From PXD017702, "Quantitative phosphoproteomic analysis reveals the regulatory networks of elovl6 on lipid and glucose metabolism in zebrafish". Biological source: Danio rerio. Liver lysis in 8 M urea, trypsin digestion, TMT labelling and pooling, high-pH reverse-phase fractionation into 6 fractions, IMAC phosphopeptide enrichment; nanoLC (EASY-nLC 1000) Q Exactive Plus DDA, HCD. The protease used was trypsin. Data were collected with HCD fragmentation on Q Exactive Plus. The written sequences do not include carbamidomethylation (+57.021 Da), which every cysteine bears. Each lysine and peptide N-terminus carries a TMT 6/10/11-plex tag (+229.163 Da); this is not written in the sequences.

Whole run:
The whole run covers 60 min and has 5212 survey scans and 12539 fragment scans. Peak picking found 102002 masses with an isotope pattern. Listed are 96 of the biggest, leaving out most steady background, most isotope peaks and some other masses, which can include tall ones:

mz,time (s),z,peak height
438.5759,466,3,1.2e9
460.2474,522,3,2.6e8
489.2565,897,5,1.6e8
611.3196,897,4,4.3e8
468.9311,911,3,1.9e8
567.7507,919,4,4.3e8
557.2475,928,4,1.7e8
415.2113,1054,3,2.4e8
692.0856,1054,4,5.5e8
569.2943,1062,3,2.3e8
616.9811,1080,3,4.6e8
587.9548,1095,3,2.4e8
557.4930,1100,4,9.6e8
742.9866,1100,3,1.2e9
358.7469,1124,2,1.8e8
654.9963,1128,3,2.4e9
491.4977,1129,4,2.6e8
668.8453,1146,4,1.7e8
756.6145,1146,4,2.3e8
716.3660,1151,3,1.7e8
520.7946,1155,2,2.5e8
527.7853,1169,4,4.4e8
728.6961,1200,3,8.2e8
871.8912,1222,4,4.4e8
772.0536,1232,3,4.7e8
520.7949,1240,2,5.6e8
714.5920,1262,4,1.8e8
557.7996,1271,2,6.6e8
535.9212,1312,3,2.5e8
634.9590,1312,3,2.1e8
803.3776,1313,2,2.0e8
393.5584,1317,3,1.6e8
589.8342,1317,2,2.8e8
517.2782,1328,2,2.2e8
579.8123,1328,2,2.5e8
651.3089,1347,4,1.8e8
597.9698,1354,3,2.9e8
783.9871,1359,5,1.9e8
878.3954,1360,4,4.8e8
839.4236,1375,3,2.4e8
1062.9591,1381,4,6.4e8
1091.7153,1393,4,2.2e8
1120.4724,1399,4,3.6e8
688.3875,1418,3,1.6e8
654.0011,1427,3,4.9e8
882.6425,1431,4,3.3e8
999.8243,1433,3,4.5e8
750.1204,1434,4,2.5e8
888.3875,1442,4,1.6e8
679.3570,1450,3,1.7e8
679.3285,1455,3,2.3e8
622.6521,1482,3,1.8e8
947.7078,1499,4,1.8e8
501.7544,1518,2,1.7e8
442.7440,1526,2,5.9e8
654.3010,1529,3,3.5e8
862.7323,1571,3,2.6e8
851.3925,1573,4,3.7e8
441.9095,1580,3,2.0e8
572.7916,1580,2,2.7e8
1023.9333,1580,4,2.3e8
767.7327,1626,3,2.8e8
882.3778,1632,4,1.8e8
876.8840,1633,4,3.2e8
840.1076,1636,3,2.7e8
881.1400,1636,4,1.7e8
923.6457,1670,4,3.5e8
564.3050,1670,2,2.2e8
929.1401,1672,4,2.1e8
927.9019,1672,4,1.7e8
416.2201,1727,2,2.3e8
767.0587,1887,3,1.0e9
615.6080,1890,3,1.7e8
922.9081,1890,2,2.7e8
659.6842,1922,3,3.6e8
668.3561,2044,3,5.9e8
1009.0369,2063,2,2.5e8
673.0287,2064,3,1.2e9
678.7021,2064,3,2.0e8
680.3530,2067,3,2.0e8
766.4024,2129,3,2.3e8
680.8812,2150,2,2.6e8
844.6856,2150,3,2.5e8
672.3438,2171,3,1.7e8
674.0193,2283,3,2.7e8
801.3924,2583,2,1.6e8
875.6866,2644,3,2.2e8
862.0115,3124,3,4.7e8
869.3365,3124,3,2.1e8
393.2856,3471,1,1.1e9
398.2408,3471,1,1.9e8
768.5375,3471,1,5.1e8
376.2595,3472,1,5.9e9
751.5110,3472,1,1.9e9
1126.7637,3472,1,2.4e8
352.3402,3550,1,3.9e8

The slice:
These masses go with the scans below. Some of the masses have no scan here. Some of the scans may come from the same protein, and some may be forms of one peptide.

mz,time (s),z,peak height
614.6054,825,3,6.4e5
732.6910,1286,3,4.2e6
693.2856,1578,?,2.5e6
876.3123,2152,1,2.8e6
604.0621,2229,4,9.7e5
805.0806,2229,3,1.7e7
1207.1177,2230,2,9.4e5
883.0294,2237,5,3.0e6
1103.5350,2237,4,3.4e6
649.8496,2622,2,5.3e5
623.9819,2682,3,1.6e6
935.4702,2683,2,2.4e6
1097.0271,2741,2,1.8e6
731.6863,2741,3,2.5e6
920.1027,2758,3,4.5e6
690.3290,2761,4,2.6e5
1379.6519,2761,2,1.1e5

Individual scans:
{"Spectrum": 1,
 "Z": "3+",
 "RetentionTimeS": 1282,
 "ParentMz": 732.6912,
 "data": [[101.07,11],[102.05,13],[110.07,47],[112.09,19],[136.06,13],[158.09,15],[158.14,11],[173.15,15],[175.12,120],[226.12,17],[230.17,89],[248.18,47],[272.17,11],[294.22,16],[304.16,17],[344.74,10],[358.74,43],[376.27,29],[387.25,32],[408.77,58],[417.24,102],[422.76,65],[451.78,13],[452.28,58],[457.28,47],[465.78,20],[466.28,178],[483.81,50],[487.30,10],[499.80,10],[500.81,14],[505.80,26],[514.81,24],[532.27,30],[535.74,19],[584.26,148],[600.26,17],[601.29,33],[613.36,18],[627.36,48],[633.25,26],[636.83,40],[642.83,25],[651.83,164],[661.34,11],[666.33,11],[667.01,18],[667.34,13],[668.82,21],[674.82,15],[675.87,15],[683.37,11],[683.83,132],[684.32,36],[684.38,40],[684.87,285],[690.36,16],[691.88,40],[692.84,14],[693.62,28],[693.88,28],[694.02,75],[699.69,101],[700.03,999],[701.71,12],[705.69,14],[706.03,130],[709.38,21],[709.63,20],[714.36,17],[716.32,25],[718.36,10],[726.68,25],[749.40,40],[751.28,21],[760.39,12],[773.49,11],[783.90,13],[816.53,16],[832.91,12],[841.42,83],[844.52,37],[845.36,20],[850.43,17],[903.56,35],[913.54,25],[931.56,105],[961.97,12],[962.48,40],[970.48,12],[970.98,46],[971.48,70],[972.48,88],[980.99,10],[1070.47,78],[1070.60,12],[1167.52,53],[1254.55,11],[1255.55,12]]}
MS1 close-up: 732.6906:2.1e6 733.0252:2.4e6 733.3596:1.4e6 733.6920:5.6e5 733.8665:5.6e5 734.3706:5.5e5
Top candidate: KEGASPPQEDS[+79.9663]DLER (confidence 0.99)
Protein: Dynein, cytoplasmic 1, intermediate chain 2a-like isoform X1 (dync1i2b, A0A8M3B334)
Annotation:
ion	m/z
imm(Q)	101.07
imm(E)	102.05
imm(R-NH3)	112.09
y1-NH3	158.09
y1	175.12
internal-PQ	226.12
whole tag	230.17
b1++	294.22
y2	304.16
b2++	358.74
b3++	387.25
y3	417.24
b4++	422.76
b5-H2O++	457.28
b5++	466.28
b6-H2O++	505.80
b6++	514.81
y4	532.27
y9-H3PO4++	535.74
y10-H3PO4++	584.26
y5-H3PO4	601.29
b8++	627.36
y10++	633.25
b9-NH3++	683.37
b9++	691.88
p-H3PO4+++	700.03
y6-H3PO4	716.32
p-H2O+++	726.68
b10++	749.40
b3	773.49
b11-H3PO4++	783.90
a4	816.53
b12-H3PO4++	841.42
b4	844.52
y7-H3PO4	845.36
a5	903.56
b5-H2O	913.54
b5	931.56
b14-H3PO4++	962.48
y9-H3PO4	1070.47
y10-H3PO4	1167.52
y11-H3PO4	1254.55
y11-H3PO4 M+1	1255.55

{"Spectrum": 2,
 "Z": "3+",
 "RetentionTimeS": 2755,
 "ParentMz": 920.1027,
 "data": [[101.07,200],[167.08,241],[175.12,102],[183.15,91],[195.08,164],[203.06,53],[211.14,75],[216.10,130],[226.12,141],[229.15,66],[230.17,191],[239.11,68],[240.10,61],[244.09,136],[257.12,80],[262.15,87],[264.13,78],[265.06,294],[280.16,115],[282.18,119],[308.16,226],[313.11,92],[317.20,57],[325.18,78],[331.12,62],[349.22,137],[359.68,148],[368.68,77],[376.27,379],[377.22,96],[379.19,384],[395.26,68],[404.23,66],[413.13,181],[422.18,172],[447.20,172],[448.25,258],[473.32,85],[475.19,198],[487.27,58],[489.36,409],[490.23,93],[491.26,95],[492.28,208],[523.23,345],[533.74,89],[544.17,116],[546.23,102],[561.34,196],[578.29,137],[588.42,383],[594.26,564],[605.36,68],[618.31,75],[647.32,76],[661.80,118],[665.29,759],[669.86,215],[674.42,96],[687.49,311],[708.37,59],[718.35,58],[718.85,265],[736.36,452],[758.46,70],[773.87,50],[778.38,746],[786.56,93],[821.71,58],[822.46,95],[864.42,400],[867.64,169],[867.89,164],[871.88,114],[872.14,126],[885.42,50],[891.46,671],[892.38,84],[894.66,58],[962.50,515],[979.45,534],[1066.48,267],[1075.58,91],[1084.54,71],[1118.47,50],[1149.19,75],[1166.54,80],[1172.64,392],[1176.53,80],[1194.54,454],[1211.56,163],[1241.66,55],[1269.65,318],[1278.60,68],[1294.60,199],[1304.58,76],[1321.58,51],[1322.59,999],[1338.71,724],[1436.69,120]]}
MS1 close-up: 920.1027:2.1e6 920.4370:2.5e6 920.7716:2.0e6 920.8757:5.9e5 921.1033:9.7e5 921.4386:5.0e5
Top candidate: SSSSSAQDSQQPS[+79.9663]PLALLAATCSR (confidence 0.99)
Protein: Sp1 transcription factor (sp1, F1QW97)
Annotation:
ion	m/z
imm(Q)	101.07
y1	175.12
internal-PL-CO	183.15
internal-DS	203.06
internal-PL	211.14
internal-SQ	216.10
internal-QP	226.12
whole tag	230.17
internal-QD	244.09
internal-QQ	257.12
y2	262.15
internal-PS[+79.9663]	265.06
internal-PLA	282.18
internal-QDS-H2O	313.11
b1	317.20
internal-QDS	331.12
internal-PLAL	395.26
b2	404.23
y3	422.18
internal-PS[+79.9663]PL	475.19
b3	491.26
y4	523.23
internal-PS[+79.9663]PLA	546.23
b4	578.29
y5	594.26
b5-H2O	647.32
y6	665.29
y13-H3PO4++	669.86
a6	708.37
b6-H2O	718.35
y13++	718.85
b6	736.36
y14-H2O++	773.87
y7	778.38
b7	864.42
y8	891.46
y9	962.50
b8	979.45
b9	1066.48
y10	1075.58
a10	1166.54
y11	1172.64
b10-H2O	1176.53
b10	1194.54
y12-H3PO4	1241.66
a11	1294.60
b11-H2O	1304.58
b11	1322.59
y13-H3PO4	1338.71
y13	1436.69

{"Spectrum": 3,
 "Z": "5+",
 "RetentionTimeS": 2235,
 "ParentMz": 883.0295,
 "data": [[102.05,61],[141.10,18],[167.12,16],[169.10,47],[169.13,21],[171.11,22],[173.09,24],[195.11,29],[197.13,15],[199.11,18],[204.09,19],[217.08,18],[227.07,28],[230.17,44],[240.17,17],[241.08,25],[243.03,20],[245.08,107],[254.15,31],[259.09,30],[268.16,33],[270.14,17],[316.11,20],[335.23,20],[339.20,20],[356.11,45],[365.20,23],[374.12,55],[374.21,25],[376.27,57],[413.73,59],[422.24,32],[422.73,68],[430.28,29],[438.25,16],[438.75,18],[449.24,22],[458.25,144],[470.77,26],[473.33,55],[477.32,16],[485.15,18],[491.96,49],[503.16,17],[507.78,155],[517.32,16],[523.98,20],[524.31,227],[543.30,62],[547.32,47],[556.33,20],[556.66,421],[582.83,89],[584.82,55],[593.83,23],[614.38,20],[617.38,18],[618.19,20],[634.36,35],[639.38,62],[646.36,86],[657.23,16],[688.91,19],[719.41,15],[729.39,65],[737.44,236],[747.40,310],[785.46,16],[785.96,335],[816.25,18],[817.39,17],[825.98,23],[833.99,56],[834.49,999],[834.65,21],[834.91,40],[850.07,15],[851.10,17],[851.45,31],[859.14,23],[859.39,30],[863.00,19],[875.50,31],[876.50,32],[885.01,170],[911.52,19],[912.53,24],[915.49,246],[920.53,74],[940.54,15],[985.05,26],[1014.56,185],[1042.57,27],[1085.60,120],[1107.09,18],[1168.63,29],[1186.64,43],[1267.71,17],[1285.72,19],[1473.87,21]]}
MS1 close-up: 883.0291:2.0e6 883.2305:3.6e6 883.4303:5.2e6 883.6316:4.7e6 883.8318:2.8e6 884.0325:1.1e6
Top candidate: TVSETPAVATVS[+79.9663]EDEDEEEDEATPPPVIAPRPEHTK (confidence 0.98)
Protein: non-specific serine/threonine protein kinase (pak1, A0A8M9P9X9)
Annotation:
ion	m/z
imm(E)	102.05
internal-PA-CO	141.10
internal-PP-CO	167.12
internal-PA	169.10
internal-PV-CO	169.13
internal-AV	171.11
internal-AT	173.09
internal-PP	195.11
internal-PV	197.13
internal-TP	199.11
internal-SE	217.08
internal-ED-H2O	227.07
whole tag	230.17
internal-EE-H2O	241.08
internal-ED	245.08
internal-EE	259.09
internal-PAV	268.16
internal-TPA	270.14
internal-DEA	316.11
internal-PAVA	339.20
internal-EDE-H2O	356.11
internal-EDE	374.12
y1	376.27
b2	430.28
y2	477.32
y11+++	491.96
internal-EDEE	503.16
b3	517.32
y12+++	524.31
y7++	547.32
y13+++	556.66
y8++	582.83
y3	614.38
y9++	639.38
b4	646.36
y10++	688.91
b5-H2O	729.39
y11++	737.44
b5	747.40
y12++	785.96
y13-NH3++	825.98
y13++	834.49
y14-NH3++	876.50
y14++	885.01
y15-H2O++	911.52
b7	915.49
y15++	920.53
y16++	985.05
b8	1014.56
y17++	1042.57
b9	1085.60
y18++	1107.09
b10-H2O	1168.63
b10	1186.64
b11-H2O	1267.71
b11	1285.72
y11	1473.87

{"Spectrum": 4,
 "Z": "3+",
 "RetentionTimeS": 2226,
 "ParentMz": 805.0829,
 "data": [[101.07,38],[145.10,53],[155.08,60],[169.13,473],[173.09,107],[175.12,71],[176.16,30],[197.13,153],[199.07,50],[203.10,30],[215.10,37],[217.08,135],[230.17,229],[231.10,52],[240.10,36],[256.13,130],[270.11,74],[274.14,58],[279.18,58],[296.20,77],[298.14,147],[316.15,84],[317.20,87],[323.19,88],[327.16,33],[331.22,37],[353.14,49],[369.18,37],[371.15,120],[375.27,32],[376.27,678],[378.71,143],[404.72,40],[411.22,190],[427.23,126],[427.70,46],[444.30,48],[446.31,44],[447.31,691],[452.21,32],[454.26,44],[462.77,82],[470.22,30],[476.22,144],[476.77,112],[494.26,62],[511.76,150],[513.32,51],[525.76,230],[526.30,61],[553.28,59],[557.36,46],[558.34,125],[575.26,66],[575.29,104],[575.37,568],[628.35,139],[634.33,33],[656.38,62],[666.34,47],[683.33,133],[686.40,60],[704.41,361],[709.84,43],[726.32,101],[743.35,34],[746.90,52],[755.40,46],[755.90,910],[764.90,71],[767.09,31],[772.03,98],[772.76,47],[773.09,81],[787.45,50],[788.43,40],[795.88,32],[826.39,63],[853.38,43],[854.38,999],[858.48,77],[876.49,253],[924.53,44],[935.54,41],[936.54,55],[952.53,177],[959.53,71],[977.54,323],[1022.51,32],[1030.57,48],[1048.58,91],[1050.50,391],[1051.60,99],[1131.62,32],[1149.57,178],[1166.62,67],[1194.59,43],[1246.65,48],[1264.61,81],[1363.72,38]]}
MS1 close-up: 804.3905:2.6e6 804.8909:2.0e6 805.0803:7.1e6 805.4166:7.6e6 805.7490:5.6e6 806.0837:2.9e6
Top candidate: TLS[+79.9663]DQPVVDTATATEQAK (confidence 0.99)
Protein: Negative elongation factor E (nelfe, Q1LWQ2)
Annotation:
ion	m/z
imm(Q)	101.07
internal-TA-CO	145.10
internal-TA-H2O	155.08
internal-PV-CO	169.13
internal-TA	173.09
internal-PV	197.13
internal-DT-H2O	199.07
internal-TE-CO	203.10
internal-VD	215.10
internal-DT	217.08
whole tag	230.17
internal-TE	231.10
internal-TAT-H2O	256.13
internal-TAT	274.14
internal-PVV	296.20
internal-VDT-H2O	298.14
internal-VDT	316.15
b1	331.22
y1	376.27
internal-PVVD	411.22
b2	444.30
y2	447.31
b3-H3PO4	513.32
y3-H2O	557.36
y3-NH3	558.34
y3	575.37
b4-H3PO4	628.35
y4-H2O	686.40
y4	704.41
b4	726.32
y5-H2O	787.45
y5-NH3	788.43
a5	826.39
b5	854.38
y6-H2O	858.48
y6	876.49
b7-H3PO4	952.53
y7-H2O	959.53
y7	977.54
a7	1022.51
y8-H2O	1030.57
y8	1048.58
b7	1050.50
b8-H3PO4	1051.60
y9-H2O	1131.62
b8	1149.57
b9-H3PO4	1166.62
y10-H2O	1246.65
b9	1264.61
y11	1363.72

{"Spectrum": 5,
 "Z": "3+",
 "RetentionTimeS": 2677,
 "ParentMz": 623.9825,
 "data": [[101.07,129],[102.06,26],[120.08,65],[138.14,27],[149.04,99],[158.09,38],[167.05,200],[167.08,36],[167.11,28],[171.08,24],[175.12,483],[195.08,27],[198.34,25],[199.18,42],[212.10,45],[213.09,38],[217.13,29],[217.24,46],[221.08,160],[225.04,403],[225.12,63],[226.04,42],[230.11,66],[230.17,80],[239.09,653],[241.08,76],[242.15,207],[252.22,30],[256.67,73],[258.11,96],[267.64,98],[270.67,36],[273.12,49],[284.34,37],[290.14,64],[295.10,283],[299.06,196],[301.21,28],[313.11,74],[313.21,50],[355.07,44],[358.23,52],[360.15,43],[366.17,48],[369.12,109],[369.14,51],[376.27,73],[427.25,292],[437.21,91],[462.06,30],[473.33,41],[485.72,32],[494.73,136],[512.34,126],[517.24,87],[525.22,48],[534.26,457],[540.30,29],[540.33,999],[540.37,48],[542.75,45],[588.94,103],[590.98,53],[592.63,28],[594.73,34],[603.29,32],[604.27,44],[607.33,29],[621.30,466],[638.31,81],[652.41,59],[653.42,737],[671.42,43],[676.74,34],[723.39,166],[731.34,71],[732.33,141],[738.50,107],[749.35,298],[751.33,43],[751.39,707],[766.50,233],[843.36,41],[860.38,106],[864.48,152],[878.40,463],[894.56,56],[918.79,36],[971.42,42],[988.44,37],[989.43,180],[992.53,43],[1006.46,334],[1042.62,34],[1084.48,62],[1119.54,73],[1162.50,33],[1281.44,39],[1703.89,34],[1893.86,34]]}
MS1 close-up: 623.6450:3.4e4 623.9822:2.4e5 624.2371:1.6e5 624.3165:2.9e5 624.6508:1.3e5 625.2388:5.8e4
Top candidate: AGS[+79.9663]LLLQEQSPFDR (confidence 0.99)
Protein: Calmin (clmna, A0A8M1RE43)
Annotation:
ion	m/z
imm(Q)	101.07
imm(E)	102.06
imm(F)	120.08
y1-NH3	158.09
y1	175.12
internal-QE-CO	230.11
whole tag	230.17
internal-LQ	242.15
internal-QE	258.11
y4++	267.64
y2-NH3	273.12
y2	290.14
b1	301.21
b2	358.23
internal-PFD	360.15
y6-H2O++	366.17
b3-H3PO4	427.25
y3	437.21
y8-H2O++	494.73
y4-NH3	517.24
b3	525.22
y4	534.26
b4-H3PO4	540.33
y5-H2O	603.29
y5-NH3	604.27
y5	621.30
b4	638.31
b5-H3PO4	653.42
a5	723.39
y6-H2O	731.34
y6-NH3	732.33
y6	749.35
b5	751.39
b6-H3PO4	766.50
y7-H2O	860.38
b6	864.48
y7	878.40
b7-H3PO4	894.56
y8-H2O	988.44
y8-NH3	989.43
b7	992.53
y8	1006.46
y9	1119.54

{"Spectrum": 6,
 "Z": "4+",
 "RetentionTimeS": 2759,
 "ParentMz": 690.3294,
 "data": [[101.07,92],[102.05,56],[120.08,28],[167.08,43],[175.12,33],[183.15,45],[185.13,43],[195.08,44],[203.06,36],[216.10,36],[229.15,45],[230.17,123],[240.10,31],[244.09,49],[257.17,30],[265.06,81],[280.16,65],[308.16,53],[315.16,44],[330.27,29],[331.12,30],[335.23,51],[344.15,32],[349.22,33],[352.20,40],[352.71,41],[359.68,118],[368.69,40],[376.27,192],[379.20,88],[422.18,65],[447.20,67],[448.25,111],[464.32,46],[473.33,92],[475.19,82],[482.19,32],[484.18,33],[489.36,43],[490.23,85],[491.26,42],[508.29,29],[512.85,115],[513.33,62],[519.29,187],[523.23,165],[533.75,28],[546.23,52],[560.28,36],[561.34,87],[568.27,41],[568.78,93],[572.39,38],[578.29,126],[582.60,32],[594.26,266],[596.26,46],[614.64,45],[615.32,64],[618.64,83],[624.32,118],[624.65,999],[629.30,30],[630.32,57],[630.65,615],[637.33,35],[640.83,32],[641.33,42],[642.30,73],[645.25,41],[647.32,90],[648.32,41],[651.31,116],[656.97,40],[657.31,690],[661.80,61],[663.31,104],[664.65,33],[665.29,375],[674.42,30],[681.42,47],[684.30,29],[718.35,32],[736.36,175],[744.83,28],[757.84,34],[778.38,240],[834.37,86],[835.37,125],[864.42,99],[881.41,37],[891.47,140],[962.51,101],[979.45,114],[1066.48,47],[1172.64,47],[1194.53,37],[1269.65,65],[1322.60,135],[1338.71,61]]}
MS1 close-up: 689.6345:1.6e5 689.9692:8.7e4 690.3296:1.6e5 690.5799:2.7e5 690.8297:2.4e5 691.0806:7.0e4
Same neutral mass as scan 2, at another charge and at about the same time. Shared peaks include scan 2's y3, y4, y5, y6, y7, y8, y9 and y11.
Top candidate: SSSSSAQDSQQPS[+79.9663]PLALLAATCSR (confidence 0.99)
Protein: Sp1 transcription factor (sp1, F1QW97)
Annotation:
ion	m/z
imm(Q)	101.07
y1	175.12
whole tag	230.17
internal-QDS	331.12
internal-SQQ	344.15
y3	422.18
internal-PS[+79.9663]PL	475.19
b3	491.26
y4	523.23
internal-PS[+79.9663]PLA	546.23
b4-H2O	560.28
b4	578.29
y5	594.26
b5-H2O	647.32
y6	665.29
b6-H2O	718.35
b6	736.36
y7	778.38
b7	864.42
y16-H2O++	881.41
y8	891.47
y9	962.51
b8	979.45
b9	1066.48
y11	1172.64
b10	1194.53
b11	1322.60
y13-H3PO4	1338.71

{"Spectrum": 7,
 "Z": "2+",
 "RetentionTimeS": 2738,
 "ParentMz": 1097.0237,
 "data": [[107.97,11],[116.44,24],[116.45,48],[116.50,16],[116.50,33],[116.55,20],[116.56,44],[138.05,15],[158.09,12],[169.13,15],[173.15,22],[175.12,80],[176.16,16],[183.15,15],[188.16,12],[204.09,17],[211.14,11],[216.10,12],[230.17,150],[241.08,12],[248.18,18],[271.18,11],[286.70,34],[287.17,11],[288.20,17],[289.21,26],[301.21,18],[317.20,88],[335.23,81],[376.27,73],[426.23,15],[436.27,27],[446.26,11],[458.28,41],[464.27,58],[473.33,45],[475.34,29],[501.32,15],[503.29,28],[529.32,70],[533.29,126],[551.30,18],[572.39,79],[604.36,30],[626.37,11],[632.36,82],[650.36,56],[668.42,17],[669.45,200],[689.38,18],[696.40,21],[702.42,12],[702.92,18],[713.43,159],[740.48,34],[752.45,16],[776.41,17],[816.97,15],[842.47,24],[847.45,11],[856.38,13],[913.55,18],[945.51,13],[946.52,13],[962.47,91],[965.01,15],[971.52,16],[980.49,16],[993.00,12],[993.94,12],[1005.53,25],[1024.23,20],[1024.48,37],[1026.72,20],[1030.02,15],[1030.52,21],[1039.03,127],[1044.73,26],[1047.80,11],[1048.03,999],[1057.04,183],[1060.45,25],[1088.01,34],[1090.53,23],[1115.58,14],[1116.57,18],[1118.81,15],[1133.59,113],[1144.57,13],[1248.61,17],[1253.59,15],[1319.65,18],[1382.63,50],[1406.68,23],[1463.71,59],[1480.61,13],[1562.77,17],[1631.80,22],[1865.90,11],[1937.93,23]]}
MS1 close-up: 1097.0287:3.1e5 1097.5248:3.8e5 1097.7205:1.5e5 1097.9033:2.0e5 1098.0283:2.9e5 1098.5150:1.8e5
Top candidate: SFS[+79.9663]VGSADQYEPLSQIR (confidence 0.99)
Protein: KN motif and ankyrin repeat domain-containing protein 1a isoform X1 (kank1a, A0AC58JL01)
Annotation:
ion	m/z
y1-NH3	158.09
y1	175.12
internal-PL-CO	183.15
internal-PL	211.14
internal-SQ	216.10
whole tag	230.17
y2-NH3	271.18
y2	288.20
a1	289.21
b1	317.20
internal-PLSQ	426.23
a2	436.27
b2-H2O	446.26
b2	464.27
y4	503.29
b3-H3PO4	533.29
b4-H3PO4	632.36
b5-H3PO4	689.38
y6-NH3	696.40
y6	713.43
b6-H3PO4	776.41
y7	842.47
b7-H3PO4	847.45
b6-H2O	856.38
b8-H3PO4	962.47
y8	1005.53
p-H3PO4++	1048.03
b8	1060.45
p-H2O++	1088.01
b9-H3PO4	1090.53
y9-H2O	1115.58
y9-NH3	1116.57
y9	1133.59
y10	1248.61
b10-H3PO4	1253.59
y11	1319.65
b11-H3PO4	1382.63
y12	1406.68
y13	1463.71
b11	1480.61
y14	1562.77
y15-H3PO4	1631.80

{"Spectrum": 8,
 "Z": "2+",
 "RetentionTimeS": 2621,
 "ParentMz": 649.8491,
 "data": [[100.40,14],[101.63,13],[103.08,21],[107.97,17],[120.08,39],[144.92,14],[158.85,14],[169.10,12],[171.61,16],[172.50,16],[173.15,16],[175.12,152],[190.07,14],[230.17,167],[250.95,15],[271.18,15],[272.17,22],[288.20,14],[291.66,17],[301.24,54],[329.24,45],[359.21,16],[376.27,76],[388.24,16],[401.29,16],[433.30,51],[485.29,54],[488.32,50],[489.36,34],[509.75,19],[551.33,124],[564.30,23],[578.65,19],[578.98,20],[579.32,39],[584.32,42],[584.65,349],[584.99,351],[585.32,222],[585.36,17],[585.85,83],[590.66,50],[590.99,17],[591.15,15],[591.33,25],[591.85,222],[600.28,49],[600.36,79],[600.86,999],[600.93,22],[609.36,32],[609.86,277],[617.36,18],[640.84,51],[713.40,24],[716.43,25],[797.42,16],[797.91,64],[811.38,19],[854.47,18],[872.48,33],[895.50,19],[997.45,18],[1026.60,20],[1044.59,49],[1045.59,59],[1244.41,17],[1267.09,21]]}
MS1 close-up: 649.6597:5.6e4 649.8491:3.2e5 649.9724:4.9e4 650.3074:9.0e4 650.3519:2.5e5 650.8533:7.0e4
Top candidate: VSS[+79.9663]VESLLR (confidence 0.60); else VS[+79.9663]SVESLLR (confidence 0.35)
The site of the modification is ambiguous.
Protein: Golgin subfamily A member 4 isoform X1 (golga4, A0A8M2B3Z8)
Annotation, taking the likeliest candidate:
ion	m/z
y1	175.12
whole tag	230.17
y2-NH3	271.18
y2	288.20
a1	301.24
b1	329.24
y3	401.29
b3-H3PO4	485.29
y4	488.32
p-H3PO4++	600.86
y5	617.36
p-H2O++	640.84
b5-H3PO4	713.40
y6	716.43
b5	811.38
y8-H3PO4	872.48
b8-H3PO4	1026.60

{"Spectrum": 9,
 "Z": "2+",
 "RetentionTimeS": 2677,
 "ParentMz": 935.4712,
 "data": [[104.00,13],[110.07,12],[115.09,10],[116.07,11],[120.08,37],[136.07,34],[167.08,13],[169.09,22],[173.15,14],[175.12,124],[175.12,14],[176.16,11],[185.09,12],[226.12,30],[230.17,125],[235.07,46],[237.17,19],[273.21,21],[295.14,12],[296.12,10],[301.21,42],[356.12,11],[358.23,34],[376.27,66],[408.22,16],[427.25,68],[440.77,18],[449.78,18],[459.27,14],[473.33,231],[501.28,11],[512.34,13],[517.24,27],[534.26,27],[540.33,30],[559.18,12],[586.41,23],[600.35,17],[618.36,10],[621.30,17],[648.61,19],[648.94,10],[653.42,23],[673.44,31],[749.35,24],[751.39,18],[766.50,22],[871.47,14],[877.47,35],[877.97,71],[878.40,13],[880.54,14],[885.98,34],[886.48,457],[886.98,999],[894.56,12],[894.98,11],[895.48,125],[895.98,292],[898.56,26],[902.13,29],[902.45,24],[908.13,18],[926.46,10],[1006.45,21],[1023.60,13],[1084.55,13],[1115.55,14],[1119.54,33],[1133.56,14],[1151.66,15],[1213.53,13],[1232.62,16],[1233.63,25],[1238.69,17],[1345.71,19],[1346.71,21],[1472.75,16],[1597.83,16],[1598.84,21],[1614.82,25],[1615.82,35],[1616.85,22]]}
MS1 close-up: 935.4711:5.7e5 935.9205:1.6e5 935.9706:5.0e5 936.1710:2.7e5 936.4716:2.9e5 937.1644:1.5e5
Same neutral mass as scan 5, at another charge and at about the same time. The peaks in common include that scan's b5, y1, y4, y5, y6, y7, y8 and y9.
Top candidate: AGS[+79.9663]LLLQEQSPFDR (confidence 0.99)
Protein: Calmin (clmna, A0A8M1RE43)
Annotation:
ion	m/z
imm(F)	120.08
y1	175.12
whole tag	230.17
a1	273.21
b1	301.21
b2	358.23
b3-H3PO4	427.25
y4-NH3	517.24
y4	534.26
b4-H3PO4	540.33
y5	621.30
b5-H3PO4	653.42
y6	749.35
b5	751.39
b6-H3PO4	766.50
y7	878.40
p-H3PO4++	886.48
b7-H3PO4	894.56
p-H2O++	926.46
y8	1006.45
b8-H3PO4	1023.60
y9	1119.54
b9-H3PO4	1151.66
y10	1232.62
b10-H3PO4	1238.69
y11	1345.71
y11 M+1	1346.71
b13-H3PO4	1597.83
b13-H3PO4 M+1	1598.84

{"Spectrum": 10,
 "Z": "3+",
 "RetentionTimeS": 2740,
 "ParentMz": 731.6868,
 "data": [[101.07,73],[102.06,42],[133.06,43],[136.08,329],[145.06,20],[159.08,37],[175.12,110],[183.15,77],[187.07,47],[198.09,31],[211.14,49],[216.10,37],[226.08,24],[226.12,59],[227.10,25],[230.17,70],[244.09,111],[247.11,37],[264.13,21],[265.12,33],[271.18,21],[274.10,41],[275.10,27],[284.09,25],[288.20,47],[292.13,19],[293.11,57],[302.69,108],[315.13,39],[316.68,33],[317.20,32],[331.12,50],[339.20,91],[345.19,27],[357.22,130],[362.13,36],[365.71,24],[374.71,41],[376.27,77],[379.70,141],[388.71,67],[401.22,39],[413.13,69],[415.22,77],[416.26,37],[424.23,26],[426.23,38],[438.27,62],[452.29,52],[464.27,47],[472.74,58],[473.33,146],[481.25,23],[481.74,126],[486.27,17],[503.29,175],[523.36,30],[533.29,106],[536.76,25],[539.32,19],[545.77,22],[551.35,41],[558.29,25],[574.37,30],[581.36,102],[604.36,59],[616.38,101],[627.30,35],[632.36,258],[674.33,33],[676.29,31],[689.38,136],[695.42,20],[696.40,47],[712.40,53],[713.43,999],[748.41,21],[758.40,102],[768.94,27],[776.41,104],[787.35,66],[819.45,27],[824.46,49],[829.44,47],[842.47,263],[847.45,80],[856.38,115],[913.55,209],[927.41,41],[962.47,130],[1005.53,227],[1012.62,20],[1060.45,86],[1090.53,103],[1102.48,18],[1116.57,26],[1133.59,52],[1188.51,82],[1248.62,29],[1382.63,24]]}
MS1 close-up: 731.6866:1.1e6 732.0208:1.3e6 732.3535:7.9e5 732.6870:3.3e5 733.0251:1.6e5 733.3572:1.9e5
Same neutral mass as scan 7, at another charge and at about the same time. Recurring here: scan 7's y1, y2, y4, y6, y7, y8, y9 and y10.
Top candidate: SFS[+79.9663]VGSADQYEPLSQIR (confidence 0.99)
Protein: KN motif and ankyrin repeat domain-containing protein 1a isoform X1 (kank1a, A0AC58JL01)
Annotation:
ion	m/z
imm(Q)	101.07
imm(E)	102.06
imm(Y)	136.08
internal-GS	145.06
internal-SA	159.08
y1	175.12
internal-PL-CO	183.15
internal-AD	187.07
internal-SQ-H2O	198.09
internal-PL	211.14
internal-SQ	216.10
internal-EP	227.10
whole tag	230.17
internal-DQ	244.09
internal-QY-CO	264.13
internal-YE-CO	265.12
y2-NH3	271.18
internal-SAD	274.10
internal-YE-H2O	275.10
y2	288.20
internal-QY	292.13
internal-YE	293.11
internal-ADQ	315.13
b1	317.20
internal-GSAD	331.12
y6++	357.22
y3	416.26
internal-PLSQ	426.23
b2	464.27
y4-NH3	486.27
y4	503.29
b3-H3PO4	533.29
internal-PLSQI	539.32
y9-H2O++	558.29
y5	616.38
b4-H3PO4	632.36
b5-H3PO4	689.38
y6-H2O	695.42
y6-NH3	696.40
y6	713.43
b6-H3PO4	776.41
b5	787.35
y7-H2O	824.46
y7	842.47
b7-H3PO4	847.45
b6-H2O	856.38
b7-H2O	927.41
b8-H3PO4	962.47
y8	1005.53
b8	1060.45
b9-H3PO4	1090.53
y9-NH3	1116.57
y9	1133.59
b9	1188.51
y10	1248.62
b11-H3PO4	1382.63

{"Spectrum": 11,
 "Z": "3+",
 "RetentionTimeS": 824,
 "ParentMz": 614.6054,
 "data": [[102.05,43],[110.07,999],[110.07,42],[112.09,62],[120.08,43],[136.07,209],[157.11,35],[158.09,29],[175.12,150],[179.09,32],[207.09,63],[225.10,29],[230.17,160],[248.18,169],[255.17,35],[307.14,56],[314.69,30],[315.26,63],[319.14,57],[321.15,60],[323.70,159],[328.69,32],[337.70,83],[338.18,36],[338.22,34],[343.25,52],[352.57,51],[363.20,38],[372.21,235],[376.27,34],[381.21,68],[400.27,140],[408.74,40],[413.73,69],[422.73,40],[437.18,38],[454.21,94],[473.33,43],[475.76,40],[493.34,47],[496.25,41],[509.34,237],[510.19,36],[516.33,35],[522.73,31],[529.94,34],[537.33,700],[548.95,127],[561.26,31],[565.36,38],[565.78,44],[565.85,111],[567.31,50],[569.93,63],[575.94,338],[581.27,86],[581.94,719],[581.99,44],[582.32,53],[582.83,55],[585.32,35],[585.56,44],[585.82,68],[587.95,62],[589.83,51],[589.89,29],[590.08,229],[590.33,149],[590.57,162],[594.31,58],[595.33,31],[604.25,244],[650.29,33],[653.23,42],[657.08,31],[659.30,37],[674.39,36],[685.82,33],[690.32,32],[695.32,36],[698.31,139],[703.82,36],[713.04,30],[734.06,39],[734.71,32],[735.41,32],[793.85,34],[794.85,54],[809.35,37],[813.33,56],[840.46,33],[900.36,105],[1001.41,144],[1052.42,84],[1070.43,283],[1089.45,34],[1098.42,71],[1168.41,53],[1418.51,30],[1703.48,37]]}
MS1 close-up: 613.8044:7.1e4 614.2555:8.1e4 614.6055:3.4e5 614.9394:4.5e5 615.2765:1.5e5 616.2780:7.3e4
Top candidate: IGHHS[+79.9663]TSDDSSAYR (confidence 0.95)
Protein: 2-oxoisovalerate dehydrogenase subunit alpha (bckdha, Q4VBU0)
Annotation:
ion	m/z
imm(H)	110.07
imm(R-NH3)	112.09
imm(Y)	136.07
y1-H2O	157.11
y1-NH3	158.09
y1	175.12
whole tag	230.17
a1	315.26
y2-NH3	321.15
b4-H2O++	328.69
b4++	337.70
y2	338.18
b1	343.25
b5-H3PO4++	372.21
b2	400.27
b6-H3PO4++	422.73
y4	496.25
a3	509.34
b3	537.33
b9-H3PO4++	581.27
p-H3PO4+++	581.94
y11-H3PO4++	604.25
y11++	653.23
b4	674.39
y6	698.31
b12-H3PO4++	703.82
y7	813.33
y8	900.36
y9	1001.41
y10-H3PO4	1070.43
y10	1168.41

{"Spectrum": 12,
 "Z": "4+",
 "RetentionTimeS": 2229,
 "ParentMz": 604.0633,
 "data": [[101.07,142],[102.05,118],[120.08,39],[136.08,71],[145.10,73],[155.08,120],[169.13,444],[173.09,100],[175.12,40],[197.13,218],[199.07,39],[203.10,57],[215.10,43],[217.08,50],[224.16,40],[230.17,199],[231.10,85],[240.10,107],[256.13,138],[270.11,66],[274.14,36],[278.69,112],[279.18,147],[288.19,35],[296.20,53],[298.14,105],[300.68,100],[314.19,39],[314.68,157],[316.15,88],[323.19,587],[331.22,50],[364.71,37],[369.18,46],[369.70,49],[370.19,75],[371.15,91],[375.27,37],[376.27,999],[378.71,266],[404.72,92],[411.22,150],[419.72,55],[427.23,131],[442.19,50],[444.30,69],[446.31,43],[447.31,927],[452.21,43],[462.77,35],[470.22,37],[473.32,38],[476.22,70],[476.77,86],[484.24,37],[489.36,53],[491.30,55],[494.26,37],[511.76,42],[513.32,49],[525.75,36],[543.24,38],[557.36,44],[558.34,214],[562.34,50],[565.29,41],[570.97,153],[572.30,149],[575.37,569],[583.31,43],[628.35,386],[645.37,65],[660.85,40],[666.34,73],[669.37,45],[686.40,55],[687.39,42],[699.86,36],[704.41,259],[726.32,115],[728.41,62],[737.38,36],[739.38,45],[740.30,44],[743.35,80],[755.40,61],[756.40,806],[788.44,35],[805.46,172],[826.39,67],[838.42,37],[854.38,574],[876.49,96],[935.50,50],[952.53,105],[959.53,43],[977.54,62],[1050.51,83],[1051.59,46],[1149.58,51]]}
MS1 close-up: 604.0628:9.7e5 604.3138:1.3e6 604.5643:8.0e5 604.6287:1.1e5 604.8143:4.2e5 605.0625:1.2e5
The same neutral mass as scan 4, in a different charge state and at about the same time. Recurring here: scan 4's b7, b8, y1, y2, y3, y4, y6 and y7.
Top candidate: TLS[+79.9663]DQPVVDTATATEQAK (confidence 0.99)
Protein: Negative elongation factor E (nelfe, Q1LWQ2)
Annotation:
ion	m/z
imm(Q)	101.07
imm(E)	102.05
internal-TA-CO	145.10
internal-TA-H2O	155.08
internal-PV-CO	169.13
internal-TA	173.09
internal-PV	197.13
internal-DT-H2O	199.07
internal-TE-CO	203.10
internal-VD	215.10
internal-DT	217.08
y2++	224.16
whole tag	230.17
internal-TE	231.10
internal-TAT-H2O	256.13
internal-TAT	274.14
y3++	288.19
internal-PVV	296.20
internal-VDT-H2O	298.14
internal-VDT	316.15
b1	331.22
y1	376.27
internal-PVVD	411.22
b2	444.30
y2	447.31
b3-H3PO4	513.32
y3-H2O	557.36
y3-NH3	558.34
y3	575.37
a3	583.31
b4-H3PO4	628.35
y4-H2O	686.40
y4-NH3	687.39
y4	704.41
b4	726.32
b5-H3PO4	756.40
y5-NH3	788.44
y5	805.46
a5	826.39
b5	854.38
y6	876.49
b7-H3PO4	952.53
y7-H2O	959.53
y7	977.54
b7	1050.51
b8-H3PO4	1051.59
b8	1149.58

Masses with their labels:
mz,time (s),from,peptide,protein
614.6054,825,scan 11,IGHHS[+79.9663]TSDDSSAYR,bckdha
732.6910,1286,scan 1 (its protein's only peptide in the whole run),KEGASPPQEDS[+79.9663]DLER,dync1i2b (rests on one peptide)
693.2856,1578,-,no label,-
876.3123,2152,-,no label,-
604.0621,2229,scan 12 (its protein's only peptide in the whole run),TLS[+79.9663]DQPVVDTATATEQAK,nelfe (rests on one peptide)
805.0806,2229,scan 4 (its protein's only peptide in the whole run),TLS[+79.9663]DQPVVDTATATEQAK,nelfe (rests on one peptide)
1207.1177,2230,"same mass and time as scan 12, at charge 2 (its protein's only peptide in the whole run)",TLS[+79.9663]DQPVVDTATATEQAK,nelfe (rests on one peptide)
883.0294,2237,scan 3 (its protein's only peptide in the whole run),TVSETPAVATVS[+79.9663]EDEDEEEDEATPPPVIAPRPEHTK,pak1 (rests on one peptide)
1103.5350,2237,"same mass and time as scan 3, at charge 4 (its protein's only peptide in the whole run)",TVSETPAVATVS[+79.9663]EDEDEEEDEATPPPVIAPRPEHTK,pak1 (rests on one peptide)
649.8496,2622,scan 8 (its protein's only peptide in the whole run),VSS[+79.9663]VESLLR (site uncertain),golga4 (rests on one peptide)
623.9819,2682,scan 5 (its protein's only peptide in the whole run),AGS[+79.9663]LLLQEQSPFDR,clmna (rests on one peptide)
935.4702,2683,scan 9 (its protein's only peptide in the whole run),AGS[+79.9663]LLLQEQSPFDR,clmna (rests on one peptide)
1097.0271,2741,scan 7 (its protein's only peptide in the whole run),SFS[+79.9663]VGSADQYEPLSQIR,kank1a (rests on one peptide)
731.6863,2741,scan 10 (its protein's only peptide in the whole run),SFS[+79.9663]VGSADQYEPLSQIR,kank1a (rests on one peptide)
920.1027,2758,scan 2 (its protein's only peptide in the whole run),SSSSSAQDSQQPS[+79.9663]PLALLAATCSR,sp1 (rests on one peptide)
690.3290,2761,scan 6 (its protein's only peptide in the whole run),SSSSSAQDSQQPS[+79.9663]PLALLAATCSR,sp1 (rests on one peptide)
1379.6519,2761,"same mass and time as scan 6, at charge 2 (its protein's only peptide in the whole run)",SSSSSAQDSQQPS[+79.9663]PLALLAATCSR,sp1 (rests on one peptide)